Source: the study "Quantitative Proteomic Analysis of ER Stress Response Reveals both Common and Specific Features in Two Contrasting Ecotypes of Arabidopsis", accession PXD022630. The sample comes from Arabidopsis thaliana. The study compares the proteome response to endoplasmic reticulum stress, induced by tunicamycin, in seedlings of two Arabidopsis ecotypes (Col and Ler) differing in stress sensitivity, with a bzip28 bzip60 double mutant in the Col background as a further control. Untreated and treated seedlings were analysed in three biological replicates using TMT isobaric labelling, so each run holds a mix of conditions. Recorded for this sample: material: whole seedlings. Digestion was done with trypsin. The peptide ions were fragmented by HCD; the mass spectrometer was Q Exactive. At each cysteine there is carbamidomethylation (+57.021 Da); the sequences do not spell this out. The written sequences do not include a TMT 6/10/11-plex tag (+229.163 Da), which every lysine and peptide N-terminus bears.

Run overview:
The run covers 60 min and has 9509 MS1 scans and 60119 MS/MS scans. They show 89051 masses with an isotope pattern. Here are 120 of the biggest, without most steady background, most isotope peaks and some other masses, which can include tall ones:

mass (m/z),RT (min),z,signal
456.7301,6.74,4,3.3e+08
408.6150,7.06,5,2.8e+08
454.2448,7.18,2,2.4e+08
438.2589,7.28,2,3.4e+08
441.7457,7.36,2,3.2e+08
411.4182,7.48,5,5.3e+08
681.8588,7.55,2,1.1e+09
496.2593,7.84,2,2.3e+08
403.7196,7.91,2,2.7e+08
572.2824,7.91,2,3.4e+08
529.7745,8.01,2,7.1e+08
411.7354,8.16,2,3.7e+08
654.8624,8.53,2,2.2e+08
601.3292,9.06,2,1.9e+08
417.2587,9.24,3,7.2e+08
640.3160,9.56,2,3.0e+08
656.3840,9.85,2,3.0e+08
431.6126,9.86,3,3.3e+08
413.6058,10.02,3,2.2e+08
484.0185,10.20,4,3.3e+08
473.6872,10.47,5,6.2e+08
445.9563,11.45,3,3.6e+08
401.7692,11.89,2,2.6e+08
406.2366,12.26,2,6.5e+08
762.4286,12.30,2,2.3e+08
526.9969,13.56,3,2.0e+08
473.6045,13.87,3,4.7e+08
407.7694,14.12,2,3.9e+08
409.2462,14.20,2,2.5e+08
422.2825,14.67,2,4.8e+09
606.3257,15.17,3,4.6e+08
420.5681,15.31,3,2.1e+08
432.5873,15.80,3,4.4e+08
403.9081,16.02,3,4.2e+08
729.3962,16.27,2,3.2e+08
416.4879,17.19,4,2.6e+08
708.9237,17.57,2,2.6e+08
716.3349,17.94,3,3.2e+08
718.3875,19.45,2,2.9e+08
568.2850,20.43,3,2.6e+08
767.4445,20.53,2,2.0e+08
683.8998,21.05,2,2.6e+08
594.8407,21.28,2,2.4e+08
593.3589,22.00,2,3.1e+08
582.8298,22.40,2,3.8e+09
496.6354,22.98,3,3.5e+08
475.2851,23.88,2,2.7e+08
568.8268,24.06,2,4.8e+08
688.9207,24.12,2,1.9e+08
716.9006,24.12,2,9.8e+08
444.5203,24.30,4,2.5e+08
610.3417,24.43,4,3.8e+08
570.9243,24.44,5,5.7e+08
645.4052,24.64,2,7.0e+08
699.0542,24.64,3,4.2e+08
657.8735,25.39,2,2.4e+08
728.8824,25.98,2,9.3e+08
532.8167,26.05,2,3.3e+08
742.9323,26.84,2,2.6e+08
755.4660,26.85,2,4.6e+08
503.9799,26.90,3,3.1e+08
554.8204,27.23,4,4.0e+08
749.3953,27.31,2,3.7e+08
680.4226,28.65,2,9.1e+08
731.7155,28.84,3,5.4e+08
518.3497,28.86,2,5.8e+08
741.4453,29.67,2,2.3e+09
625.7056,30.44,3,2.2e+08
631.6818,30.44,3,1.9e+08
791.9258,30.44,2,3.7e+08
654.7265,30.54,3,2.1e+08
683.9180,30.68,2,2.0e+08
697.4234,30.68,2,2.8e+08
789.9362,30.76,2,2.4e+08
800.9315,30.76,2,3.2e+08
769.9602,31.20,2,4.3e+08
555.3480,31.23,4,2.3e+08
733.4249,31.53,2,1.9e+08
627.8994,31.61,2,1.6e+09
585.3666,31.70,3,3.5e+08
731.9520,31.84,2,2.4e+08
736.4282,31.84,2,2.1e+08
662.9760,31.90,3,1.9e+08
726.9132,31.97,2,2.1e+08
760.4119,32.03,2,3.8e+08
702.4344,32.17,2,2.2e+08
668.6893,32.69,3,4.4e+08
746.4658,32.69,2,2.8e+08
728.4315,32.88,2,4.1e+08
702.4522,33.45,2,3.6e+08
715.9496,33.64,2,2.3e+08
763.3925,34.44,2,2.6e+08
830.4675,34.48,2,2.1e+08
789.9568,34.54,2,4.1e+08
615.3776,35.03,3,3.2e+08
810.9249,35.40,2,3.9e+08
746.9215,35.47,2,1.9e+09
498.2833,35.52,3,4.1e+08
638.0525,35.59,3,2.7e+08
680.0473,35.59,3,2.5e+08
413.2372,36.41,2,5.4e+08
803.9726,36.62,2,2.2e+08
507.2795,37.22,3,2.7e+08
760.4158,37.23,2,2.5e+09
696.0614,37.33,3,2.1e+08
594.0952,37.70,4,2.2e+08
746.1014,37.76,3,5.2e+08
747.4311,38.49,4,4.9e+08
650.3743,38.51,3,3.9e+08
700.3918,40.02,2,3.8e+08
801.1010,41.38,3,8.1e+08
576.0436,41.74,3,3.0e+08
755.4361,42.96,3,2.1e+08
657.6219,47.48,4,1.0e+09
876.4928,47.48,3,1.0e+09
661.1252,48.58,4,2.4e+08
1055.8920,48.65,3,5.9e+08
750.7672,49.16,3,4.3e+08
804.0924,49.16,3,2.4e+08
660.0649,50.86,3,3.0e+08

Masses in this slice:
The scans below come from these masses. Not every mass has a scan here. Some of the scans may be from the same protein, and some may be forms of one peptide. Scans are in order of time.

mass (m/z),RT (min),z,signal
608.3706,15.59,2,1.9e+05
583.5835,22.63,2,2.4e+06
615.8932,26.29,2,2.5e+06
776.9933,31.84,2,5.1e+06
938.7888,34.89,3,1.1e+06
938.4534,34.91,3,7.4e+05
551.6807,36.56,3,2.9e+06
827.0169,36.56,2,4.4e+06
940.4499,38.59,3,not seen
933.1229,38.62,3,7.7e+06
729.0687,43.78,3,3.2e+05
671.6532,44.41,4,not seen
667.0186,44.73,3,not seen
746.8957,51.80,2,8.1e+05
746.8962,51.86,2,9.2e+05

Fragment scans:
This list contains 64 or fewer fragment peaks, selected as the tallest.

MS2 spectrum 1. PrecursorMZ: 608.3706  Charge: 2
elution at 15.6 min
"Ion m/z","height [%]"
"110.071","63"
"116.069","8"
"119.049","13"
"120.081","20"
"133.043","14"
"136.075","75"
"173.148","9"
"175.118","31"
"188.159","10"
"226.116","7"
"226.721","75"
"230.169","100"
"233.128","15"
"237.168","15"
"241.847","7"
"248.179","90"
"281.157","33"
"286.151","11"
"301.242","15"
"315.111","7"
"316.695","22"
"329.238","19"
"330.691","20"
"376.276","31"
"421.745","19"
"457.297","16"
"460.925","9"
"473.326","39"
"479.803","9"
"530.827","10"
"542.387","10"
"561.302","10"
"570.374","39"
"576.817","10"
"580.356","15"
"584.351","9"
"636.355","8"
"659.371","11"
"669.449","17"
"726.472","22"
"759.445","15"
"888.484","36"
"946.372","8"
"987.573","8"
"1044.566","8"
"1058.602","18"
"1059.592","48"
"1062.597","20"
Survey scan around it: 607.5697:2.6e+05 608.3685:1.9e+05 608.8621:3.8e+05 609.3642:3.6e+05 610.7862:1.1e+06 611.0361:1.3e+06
Ranking: no peptide assigned

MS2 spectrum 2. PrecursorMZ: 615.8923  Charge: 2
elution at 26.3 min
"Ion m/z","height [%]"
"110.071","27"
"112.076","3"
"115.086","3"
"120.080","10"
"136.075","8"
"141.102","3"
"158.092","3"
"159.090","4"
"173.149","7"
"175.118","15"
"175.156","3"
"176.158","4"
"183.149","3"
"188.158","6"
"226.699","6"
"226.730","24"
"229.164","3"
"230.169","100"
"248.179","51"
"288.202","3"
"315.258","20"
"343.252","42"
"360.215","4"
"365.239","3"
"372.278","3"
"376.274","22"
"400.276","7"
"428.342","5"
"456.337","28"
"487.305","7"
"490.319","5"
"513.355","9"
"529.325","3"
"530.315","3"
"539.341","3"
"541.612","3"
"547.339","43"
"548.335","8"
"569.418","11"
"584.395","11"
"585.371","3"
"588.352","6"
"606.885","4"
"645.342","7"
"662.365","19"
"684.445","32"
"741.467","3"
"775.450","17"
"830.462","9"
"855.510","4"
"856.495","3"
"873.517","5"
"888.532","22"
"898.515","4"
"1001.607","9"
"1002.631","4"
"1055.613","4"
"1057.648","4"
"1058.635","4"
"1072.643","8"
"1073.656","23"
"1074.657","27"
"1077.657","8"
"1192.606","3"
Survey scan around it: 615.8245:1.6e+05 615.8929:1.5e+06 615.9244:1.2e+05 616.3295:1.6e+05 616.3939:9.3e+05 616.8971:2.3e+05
Ranking:
#1 LLLDGNK - 0.99
Protein: Leucine-rich repeat receptor-like serine/threonine-protein kinase BAM1 (BAM1, O49545) (or a close relative)
Ions assigned: cleaved tag = 230.17, a1 = 315.26, b1 = 343.25, y1 = 376.27, a2 = 428.34, b2 = 456.34, y2 = 490.32, y3-H2O = 529.33, y3-NH3 = 530.32, y3 = 547.34, y3 iso1 = 548.34, b3 = 569.42, prec-H2O²⁺ = 606.89, y4-NH3 = 645.34, y4 = 662.37, b4 = 684.45, b5 = 741.47, y5 = 775.45, b6 = 855.51, y6 = 888.53

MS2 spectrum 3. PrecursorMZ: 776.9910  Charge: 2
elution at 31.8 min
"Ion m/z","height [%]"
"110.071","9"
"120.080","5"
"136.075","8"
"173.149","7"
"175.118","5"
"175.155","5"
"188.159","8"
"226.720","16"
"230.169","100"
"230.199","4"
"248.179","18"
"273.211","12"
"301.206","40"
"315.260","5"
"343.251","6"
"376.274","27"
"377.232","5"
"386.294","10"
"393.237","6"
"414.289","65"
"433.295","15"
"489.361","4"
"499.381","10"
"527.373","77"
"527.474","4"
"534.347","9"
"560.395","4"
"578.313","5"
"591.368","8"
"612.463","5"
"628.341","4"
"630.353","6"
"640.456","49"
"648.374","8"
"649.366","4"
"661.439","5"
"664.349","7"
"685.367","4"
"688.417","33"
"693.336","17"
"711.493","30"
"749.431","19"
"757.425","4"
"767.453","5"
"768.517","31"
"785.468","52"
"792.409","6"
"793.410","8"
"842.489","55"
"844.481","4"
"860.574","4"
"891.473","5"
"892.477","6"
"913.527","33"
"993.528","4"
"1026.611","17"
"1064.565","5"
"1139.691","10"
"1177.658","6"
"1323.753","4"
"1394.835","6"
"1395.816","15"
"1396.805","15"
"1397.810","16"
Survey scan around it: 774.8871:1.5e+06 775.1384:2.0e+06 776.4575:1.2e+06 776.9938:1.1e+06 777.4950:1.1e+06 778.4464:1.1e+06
Ranking:
#1 ALLLAGPPGTGK - 0.99
Protein: RuvB-like protein 1 (RIN1, Q9FMR9)
Ions assigned: cleaved tag = 230.17, a1 = 273.21, b1 = 301.21, y1 = 376.27, a2 = 386.29, y6²⁺ = 393.24, b2 = 414.29, y2 = 433.30, a3 = 499.38, b3 = 527.37, y3 = 534.35, y4 = 591.37, a4 = 612.46, b4 = 640.46, y5 = 688.42, b5 = 711.49, y6-H2O = 767.45, b6 = 768.52, y6 = 785.47, y7 = 842.49, y8 = 913.53, y9 = 1026.61, y10 = 1139.69

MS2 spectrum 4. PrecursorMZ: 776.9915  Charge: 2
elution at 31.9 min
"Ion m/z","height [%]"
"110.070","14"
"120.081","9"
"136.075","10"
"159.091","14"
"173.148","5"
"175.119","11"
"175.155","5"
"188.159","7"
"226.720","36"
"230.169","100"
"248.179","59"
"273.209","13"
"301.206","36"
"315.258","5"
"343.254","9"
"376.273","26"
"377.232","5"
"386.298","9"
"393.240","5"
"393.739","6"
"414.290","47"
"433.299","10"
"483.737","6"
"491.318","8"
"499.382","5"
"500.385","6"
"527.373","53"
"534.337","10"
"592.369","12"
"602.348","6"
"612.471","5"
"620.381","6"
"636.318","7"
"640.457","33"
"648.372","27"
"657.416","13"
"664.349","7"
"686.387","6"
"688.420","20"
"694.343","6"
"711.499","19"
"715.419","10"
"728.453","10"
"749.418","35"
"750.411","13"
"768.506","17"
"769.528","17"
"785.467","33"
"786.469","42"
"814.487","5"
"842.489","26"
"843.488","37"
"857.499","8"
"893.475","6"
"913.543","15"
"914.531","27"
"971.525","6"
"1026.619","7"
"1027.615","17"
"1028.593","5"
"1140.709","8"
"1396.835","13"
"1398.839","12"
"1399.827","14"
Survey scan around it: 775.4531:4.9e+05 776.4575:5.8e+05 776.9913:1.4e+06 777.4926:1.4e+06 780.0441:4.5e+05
The same precursor as scan 3 and at about the same time. Recurring here: that scan's y2, y3, y5, y6, y6²⁺, y7, y8 and y9.
Ranking:
#1 ALLLAGPPGTGK - 0.99
Protein: RuvB-like protein 1 (RIN1, Q9FMR9)
Ions assigned: cleaved tag = 230.17, a1 = 273.21, b1 = 301.21, y1 = 376.27, a2 = 386.30, y6²⁺ = 393.24, b2 = 414.29, y2 = 433.30, a3 = 499.38, b3 = 527.37, y3 = 534.34, a4 = 612.47, b4 = 640.46, y5 = 688.42, b5 = 711.50, b6 = 768.51, y6 = 785.47, y7 = 842.49, y8 = 913.54, y9 = 1026.62

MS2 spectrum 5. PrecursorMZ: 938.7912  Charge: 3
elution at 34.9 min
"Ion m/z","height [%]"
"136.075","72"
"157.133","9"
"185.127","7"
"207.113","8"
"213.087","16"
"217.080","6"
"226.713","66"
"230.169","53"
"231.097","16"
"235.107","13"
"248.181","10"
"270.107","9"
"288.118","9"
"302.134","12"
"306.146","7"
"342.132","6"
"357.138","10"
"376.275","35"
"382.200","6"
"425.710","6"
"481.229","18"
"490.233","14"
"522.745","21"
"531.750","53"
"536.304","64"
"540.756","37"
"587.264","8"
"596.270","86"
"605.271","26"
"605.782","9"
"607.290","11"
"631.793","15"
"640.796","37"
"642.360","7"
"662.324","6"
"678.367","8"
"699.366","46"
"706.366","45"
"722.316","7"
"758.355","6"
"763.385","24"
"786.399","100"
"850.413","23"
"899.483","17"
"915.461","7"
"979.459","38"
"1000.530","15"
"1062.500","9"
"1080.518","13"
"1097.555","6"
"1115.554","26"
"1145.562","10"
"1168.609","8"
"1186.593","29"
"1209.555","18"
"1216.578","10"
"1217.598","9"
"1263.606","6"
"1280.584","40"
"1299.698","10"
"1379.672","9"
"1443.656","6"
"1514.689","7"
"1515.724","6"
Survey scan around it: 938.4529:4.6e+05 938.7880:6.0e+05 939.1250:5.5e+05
Ranking:
#1 M(ox)ETVGSETEAYAIADTISYCK selected as M+1 - 0.99
Protein: ATP-dependent Clp protease proteolytic subunit-related protein 1, chloroplastic (CLPR1, Q9XJ35)
Ions assigned: Y immonium = 136.08, int. AI-CO = 157.13, int. AI = 185.13, int. AY-CO = 207.11, int. ET-H2O = 213.09, int. SE = 217.08, cleaved tag = 230.17, int. ET = 231.10, int. AY = 235.11, int. ADT-H2O = 270.11, int. ADT = 288.12, int. TEA = 302.13, int. AYA = 306.15, y1 = 376.28, y2 = 536.30, b3 = 607.29, b4-CH4SO = 642.36, a4 = 678.37, y3 = 699.37, b4 = 706.37, b5 = 763.39, y4 = 786.40, b6 = 850.41, y5 = 899.48, b7-CH4SO = 915.46, b7 = 979.46, y6 = 1000.53, b8-H2O = 1062.50, b8 = 1080.52, y7-H2O = 1097.56, y7 = 1115.55, y19-H2O²⁺ = 1145.56, y8 = 1186.59, b9 = 1209.56, b10-CH4SO = 1216.58, b10-CH4SO iso1 = 1217.60, b10 = 1280.58, b11 = 1443.66, b12 = 1514.69

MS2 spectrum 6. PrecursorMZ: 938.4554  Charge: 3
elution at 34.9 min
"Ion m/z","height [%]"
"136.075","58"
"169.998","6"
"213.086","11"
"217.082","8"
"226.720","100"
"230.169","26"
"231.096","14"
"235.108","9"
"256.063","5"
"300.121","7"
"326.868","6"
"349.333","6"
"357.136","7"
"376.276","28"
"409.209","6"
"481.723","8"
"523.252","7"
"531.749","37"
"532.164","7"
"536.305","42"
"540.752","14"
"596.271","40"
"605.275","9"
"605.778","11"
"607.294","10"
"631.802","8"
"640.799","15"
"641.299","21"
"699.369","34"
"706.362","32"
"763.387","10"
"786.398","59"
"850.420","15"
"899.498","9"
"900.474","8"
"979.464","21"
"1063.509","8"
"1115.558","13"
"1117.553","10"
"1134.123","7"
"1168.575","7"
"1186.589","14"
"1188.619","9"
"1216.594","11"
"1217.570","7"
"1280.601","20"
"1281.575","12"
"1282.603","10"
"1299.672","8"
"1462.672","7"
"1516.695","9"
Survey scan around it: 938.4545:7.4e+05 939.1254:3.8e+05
Ranking:
#1 M(ox)ETVGSETEAYAIADTISYCK - 0.99
Protein: ATP-dependent Clp protease proteolytic subunit-related protein 1, chloroplastic (CLPR1, Q9XJ35)
Ions assigned: Y immonium = 136.08, int. ET-H2O = 213.09, int. SE = 217.08, cleaved tag = 230.17, int. ET = 231.10, int. AY = 235.11, y1 = 376.28, y2 = 536.31, b3 = 607.29, y3 = 699.37, b4 = 706.36, b5 = 763.39, y4 = 786.40, b6 = 850.42, y5 = 899.50, b7 = 979.46, y7 = 1115.56, y8-H2O = 1168.58, y8 = 1186.59, b10-CH4SO = 1216.59, b10 = 1280.60, y9 = 1299.67

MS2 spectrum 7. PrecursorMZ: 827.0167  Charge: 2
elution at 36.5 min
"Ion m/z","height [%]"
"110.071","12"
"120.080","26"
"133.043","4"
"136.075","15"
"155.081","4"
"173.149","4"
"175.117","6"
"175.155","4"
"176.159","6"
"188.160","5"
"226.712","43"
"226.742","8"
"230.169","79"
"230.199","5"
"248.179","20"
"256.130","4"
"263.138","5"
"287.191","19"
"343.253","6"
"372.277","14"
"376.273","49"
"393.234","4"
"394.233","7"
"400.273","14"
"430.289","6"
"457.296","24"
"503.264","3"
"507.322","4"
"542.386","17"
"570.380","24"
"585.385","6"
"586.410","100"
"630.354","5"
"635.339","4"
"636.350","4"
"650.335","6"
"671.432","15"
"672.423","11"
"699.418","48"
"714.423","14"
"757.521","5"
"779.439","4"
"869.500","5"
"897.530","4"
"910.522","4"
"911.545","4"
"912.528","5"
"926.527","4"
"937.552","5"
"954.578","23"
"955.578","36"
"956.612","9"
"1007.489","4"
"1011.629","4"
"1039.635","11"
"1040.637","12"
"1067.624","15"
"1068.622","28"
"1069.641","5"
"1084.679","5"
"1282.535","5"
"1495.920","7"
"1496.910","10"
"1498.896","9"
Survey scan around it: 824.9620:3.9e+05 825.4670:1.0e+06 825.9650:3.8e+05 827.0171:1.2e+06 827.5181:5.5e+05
Ranking:
#1 GLGLEPTGIPIK - 0.99
Protein: RuvB-like protein 1 (RIN1, Q9FMR9)
Ions assigned: cleaved tag = 230.17, int. PTG = 256.13, b1 = 287.19, a2 = 372.28, y1 = 376.27, b2 = 400.27, b3 = 457.30, a4 = 542.39, b4 = 570.38, y3 = 586.41, a5 = 671.43, b5 = 699.42, b7 = 897.53, a9 = 1039.64, a9 iso1 = 1040.64, b9 = 1067.62

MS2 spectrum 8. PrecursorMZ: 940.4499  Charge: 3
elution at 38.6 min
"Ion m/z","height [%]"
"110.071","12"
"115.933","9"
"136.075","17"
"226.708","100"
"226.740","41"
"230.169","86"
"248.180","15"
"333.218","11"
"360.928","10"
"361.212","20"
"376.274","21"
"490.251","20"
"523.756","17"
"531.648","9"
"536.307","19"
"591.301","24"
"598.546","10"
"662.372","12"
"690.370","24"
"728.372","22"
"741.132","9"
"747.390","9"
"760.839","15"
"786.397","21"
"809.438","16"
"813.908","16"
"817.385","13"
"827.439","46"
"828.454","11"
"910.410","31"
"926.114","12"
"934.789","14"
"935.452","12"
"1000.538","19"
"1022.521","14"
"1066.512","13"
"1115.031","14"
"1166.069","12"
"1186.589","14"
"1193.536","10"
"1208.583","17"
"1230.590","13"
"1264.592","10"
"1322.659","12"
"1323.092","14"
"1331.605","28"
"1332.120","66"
Compared with scan 6, the neutral mass is about 5.98 Da heavier. Recurring here: that scan's y1, y2 and y4.
Ranking:
#1 METVGSETEAYAIADTISYCK plus a sodium ion in place of a proton (+21.982 Da), site not determined - 0.90
Protein: ATP-dependent Clp protease proteolytic subunit-related protein 1, chloroplastic (CLPR1, Q9XJ35)
Ions assigned: Y immonium = 136.08, cleaved tag = 230.17, a1 = 333.22, b1 = 361.21, y1 = 376.27, b2 = 490.25, y2 = 536.31, b3 = 591.30, a4 = 662.37, b4 = 690.37, b5 = 747.39, y4 = 786.40, y12²⁺ = 813.91, prec-NH3³⁺ = 934.79, y6 = 1000.54, y18²⁺ = 1115.03, b9 = 1193.54, y8 = 1208.58, b10 = 1264.59

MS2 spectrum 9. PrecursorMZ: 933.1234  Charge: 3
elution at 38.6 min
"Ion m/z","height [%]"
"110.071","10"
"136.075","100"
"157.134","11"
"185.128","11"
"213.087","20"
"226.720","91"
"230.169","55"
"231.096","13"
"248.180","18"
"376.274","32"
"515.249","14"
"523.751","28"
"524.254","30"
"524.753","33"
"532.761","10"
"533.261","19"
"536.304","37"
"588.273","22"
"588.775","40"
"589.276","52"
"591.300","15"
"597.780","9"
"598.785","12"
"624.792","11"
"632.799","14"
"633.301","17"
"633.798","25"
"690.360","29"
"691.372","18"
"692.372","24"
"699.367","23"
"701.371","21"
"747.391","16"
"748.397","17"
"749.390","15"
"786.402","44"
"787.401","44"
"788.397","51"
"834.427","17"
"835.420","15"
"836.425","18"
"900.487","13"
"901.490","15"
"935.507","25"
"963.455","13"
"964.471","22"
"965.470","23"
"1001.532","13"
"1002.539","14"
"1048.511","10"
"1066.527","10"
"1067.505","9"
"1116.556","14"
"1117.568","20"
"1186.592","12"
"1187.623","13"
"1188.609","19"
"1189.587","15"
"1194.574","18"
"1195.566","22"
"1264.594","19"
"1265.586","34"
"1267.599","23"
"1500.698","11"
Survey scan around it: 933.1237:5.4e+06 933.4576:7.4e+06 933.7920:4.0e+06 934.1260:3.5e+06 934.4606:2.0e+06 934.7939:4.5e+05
Relative to scan 6, this peptide measures about 16.00 Da lighter. Recurring here: that scan's y1, y2, y3, y4 and y8. Shifted by that mass: scan 6's b3 to 591.30, b4 to 690.36, b5 to 747.39, b6 to 834.43, b7 to 963.46.
Ranking:
#1 METVGSETEAYAIADTISYCK - 0.99
Protein: ATP-dependent Clp protease proteolytic subunit-related protein 1, chloroplastic (CLPR1, Q9XJ35)
Ions assigned: Y immonium = 136.08, cleaved tag = 230.17, y1 = 376.27, y2 = 536.30, b3 = 591.30, b4 = 690.36, b4 iso1 = 691.37, y3 = 699.37, b5 = 747.39, y4 = 786.40, y4 iso1 = 787.40, b6 = 834.43, b6 iso1 = 835.42, b7 = 963.46, y8 = 1186.59, b10 = 1264.59

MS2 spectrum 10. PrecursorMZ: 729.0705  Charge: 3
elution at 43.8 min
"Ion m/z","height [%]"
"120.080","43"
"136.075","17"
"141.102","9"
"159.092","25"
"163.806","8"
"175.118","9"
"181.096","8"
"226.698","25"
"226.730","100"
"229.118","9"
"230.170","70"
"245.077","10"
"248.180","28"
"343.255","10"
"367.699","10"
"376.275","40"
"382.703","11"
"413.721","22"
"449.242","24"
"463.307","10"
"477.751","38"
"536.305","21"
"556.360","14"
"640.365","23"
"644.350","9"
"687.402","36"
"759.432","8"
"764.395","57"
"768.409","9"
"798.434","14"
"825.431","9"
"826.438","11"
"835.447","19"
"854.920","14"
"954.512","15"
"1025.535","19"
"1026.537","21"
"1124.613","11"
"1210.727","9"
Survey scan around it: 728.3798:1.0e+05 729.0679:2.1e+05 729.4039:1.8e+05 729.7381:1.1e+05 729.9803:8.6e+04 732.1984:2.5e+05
Ranking:
#1 QPNAWAGAVLLAPMCK - 0.99
Protein: Alpha/beta-Hydrolases superfamily protein (MAGL15, A0A1P8B9I4)
Ions assigned: W immonium = 159.09, cleaved tag = 230.17, y1 = 376.28, y4²⁺ = 382.70, y2 = 536.31, b4 = 640.37, y4 = 764.40, a5 = 798.43, b5 = 826.44, y5 = 835.45, b7 = 954.51, b8 = 1025.54, b8 iso1 = 1026.54, b9 = 1124.61

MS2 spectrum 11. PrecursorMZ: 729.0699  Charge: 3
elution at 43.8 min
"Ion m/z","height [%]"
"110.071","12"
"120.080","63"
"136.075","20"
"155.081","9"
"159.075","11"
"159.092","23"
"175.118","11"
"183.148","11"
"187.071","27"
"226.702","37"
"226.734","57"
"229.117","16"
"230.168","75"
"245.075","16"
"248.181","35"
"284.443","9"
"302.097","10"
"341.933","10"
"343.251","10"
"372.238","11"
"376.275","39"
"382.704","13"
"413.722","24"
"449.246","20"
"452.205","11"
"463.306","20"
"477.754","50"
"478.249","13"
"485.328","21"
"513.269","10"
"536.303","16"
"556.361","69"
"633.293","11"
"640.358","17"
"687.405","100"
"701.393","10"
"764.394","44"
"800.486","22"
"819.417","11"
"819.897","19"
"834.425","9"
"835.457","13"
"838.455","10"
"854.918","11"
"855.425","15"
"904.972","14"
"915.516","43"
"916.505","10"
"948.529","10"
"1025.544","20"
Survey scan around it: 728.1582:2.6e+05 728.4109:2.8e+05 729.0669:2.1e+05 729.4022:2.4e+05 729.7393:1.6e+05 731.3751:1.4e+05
The same precursor as scan 10 and at about the same time. The peaks in common include that scan's b4, b8, y1, y2, y4, y4²⁺ and y5.
Ranking:
#1 QPNAWAGAVLLAPMCK - 0.90
Protein: Alpha/beta-Hydrolases superfamily protein (MAGL15, A0A1P8B9I4)
Ions assigned: W immonium = 159.09, cleaved tag = 230.17, y1 = 376.28, y4²⁺ = 382.70, y2 = 536.30, b4 = 640.36, y4 = 764.39, y5 = 835.46, y6 = 948.53, b8 = 1025.54

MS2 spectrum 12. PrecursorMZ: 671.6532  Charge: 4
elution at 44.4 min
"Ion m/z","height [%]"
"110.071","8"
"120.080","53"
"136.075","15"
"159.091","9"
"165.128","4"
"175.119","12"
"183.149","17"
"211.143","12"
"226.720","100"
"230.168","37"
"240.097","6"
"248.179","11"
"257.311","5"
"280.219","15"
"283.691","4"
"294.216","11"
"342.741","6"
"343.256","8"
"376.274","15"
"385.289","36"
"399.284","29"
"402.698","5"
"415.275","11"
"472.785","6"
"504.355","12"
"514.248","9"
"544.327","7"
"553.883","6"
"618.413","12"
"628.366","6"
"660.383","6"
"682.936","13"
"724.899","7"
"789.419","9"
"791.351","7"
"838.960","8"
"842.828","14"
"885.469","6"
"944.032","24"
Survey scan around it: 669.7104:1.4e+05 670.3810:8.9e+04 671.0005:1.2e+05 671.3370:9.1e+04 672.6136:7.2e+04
Ranking:
#1 KPIPLVEEFLDDKSPIR - 0.99
Protein: Arabinanase/levansucrase/invertase (At5g67540, A0A1P8BDH2)
Ions assigned: F immonium = 120.08, y1 = 175.12, cleaved tag = 230.17, b1²⁺ = 294.22, b2²⁺ = 342.74, b3²⁺ = 399.28, y5²⁺ = 415.28, y6²⁺ = 472.79, b5²⁺ = 504.36, b6²⁺ = 553.88, b7²⁺ = 618.41, y9²⁺ = 660.38, b8²⁺ = 682.94, y10²⁺ = 724.90, y11²⁺ = 789.42, y12²⁺ = 838.96, y14²⁺ = 944.03

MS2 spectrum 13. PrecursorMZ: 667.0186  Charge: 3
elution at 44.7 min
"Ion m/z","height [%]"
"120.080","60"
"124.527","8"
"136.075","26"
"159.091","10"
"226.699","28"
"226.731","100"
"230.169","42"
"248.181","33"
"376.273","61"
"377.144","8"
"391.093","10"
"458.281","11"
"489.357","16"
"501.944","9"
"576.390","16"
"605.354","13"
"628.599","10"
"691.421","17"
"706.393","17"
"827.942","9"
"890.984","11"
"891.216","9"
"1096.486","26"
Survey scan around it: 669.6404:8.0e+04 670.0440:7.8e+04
Ranking:
#1 LDFTCDDVLDSLK - 0.99
Protein: Leucine-rich repeat receptor-like serine/threonine-protein kinase BAM1 (BAM1, O49545) (or a close relative)
Ions assigned: F immonium = 120.08, cleaved tag = 230.17, y1 = 376.27, int. CDD = 391.09, b2 = 458.28, y2 = 489.36, y3 = 576.39, b3 = 605.35, y4 = 691.42, b4 = 706.39, b7 = 1096.49

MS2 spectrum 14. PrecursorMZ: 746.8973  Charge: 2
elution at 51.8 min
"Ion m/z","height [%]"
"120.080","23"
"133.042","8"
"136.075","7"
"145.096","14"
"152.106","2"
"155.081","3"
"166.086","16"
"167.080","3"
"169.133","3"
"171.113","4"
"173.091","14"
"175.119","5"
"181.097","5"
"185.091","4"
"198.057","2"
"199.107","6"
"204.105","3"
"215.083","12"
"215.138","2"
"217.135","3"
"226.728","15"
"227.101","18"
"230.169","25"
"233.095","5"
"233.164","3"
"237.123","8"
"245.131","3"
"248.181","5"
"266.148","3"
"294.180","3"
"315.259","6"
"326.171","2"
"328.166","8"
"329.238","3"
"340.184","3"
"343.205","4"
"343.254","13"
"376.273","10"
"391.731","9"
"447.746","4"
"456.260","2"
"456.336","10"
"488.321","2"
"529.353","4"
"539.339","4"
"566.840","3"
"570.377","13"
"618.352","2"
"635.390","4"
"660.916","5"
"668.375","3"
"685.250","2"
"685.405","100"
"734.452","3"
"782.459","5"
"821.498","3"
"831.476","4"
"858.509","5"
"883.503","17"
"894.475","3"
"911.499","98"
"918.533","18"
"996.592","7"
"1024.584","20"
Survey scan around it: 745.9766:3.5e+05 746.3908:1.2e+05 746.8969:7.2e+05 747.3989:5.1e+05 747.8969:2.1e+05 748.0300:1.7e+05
Ranking:
#1 ILNDPELMTAF - 0.99
Protein: FAM10 family protein At4g22670 (At4g22670, Q93YR3)
Ions assigned: F immonium = 120.08, int. TA-CO = 145.10, int. TA-H2O = 155.08, y1 = 166.09, int. TA = 173.09, int. PE-CO = 199.11, int. MT-H2O = 215.08, int. LM-CO = 217.14, int. PE = 227.10, cleaved tag = 230.17, int. MT = 233.10, y2 = 237.12, int. LM = 245.13, a1 = 315.26, int. PEL = 340.18, b1 = 343.25, b2 = 456.34, b3 = 570.38, b4-NH3 = 668.38, b4 = 685.41, b5 = 782.46, a6 = 883.50, b6-NH3 = 894.48, b6 = 911.50, a7 = 996.59, b7 = 1024.58

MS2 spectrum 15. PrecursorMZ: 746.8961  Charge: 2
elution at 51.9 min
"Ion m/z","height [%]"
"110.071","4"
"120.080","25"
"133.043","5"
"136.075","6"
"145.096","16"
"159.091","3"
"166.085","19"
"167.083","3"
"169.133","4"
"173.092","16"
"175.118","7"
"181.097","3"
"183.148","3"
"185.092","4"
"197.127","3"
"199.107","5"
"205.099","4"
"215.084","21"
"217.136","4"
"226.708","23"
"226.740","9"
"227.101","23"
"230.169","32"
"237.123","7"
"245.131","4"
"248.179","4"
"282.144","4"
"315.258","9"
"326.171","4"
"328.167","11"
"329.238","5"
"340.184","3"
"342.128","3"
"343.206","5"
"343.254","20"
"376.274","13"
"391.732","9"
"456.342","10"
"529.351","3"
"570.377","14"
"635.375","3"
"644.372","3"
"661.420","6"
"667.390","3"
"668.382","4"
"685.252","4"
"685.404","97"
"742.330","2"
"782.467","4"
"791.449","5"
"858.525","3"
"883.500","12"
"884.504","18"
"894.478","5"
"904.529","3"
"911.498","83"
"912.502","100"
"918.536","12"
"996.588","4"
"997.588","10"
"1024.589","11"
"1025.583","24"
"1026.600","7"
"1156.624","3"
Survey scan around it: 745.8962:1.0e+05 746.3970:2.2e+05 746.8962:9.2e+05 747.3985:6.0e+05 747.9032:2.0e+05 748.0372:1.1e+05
Same precursor as scan 14 and at about the same time. The peaks in common include that scan's b2, b3, b4, b5, b6, b7, y1 and y2.
Ranking:
#1 ILNDPELMTAF - 0.99
Protein: FAM10 family protein At4g22670 (At4g22670, Q93YR3)
Ions assigned: F immonium = 120.08, y1 = 166.09, cleaved tag = 230.17, y2 = 237.12, a1 = 315.26, int. PEL = 340.18, int. DPE = 342.13, b1 = 343.25, b2 = 456.34, b3 = 570.38, b4-H2O = 667.39, b4-NH3 = 668.38, b4 = 685.40, b5 = 782.47, a6 = 883.50, b6-NH3 = 894.48, b6 = 911.50, a7 = 996.59, b7 = 1024.59

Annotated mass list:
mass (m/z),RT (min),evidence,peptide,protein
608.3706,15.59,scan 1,not assigned,-
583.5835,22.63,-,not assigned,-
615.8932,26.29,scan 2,LLLDGNK,BAM1 (or a close relative)
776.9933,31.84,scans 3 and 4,ALLLAGPPGTGK,RIN1
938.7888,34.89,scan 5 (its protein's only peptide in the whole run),M(ox)ETVGSETEAYAIADTISYCK selected as M+1,CLPR1 (rests on one peptide)
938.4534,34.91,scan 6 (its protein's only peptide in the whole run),M(ox)ETVGSETEAYAIADTISYCK,CLPR1 (rests on one peptide)
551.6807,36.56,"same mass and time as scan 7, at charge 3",GLGLEPTGIPIK,RIN1
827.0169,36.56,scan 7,GLGLEPTGIPIK,RIN1
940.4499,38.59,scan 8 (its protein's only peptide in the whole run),METVGSETEAYAIADTISYCK + a sodium ion in place of a proton (+21.982 Da) (site open),CLPR1 (rests on one peptide)
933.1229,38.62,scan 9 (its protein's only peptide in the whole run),METVGSETEAYAIADTISYCK,CLPR1 (rests on one peptide)
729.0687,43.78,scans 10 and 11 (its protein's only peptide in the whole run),QPNAWAGAVLLAPMCK,MAGL15 (rests on one peptide)
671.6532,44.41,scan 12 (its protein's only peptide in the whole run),KPIPLVEEFLDDKSPIR,Arabinanase/levansucrase/invertase (A0A1P8BDH2) (rests on one peptide)
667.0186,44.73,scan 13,LDFTCDDVLDSLK,BAM1 (or a close relative)
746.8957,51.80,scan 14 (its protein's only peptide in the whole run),ILNDPELMTAF,At4g22670 (rests on one peptide)
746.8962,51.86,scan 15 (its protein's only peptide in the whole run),ILNDPELMTAF,At4g22670 (rests on one peptide)

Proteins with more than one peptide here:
- Scans 2 and 13: 2 peptides of Leucine-rich repeat receptor-like serine/threonine-protein kinase BAM1 (BAM1, O49545). These scans cover residues 484-490 and 683-695 of its 1003 residues. Each could also come from a close relative.
- Scans 3, 4 and 7: 2 peptides of RuvB-like protein 1 (RIN1, Q9FMR9). These scans cover residues 26-37 and 68-79 of its 458 residues.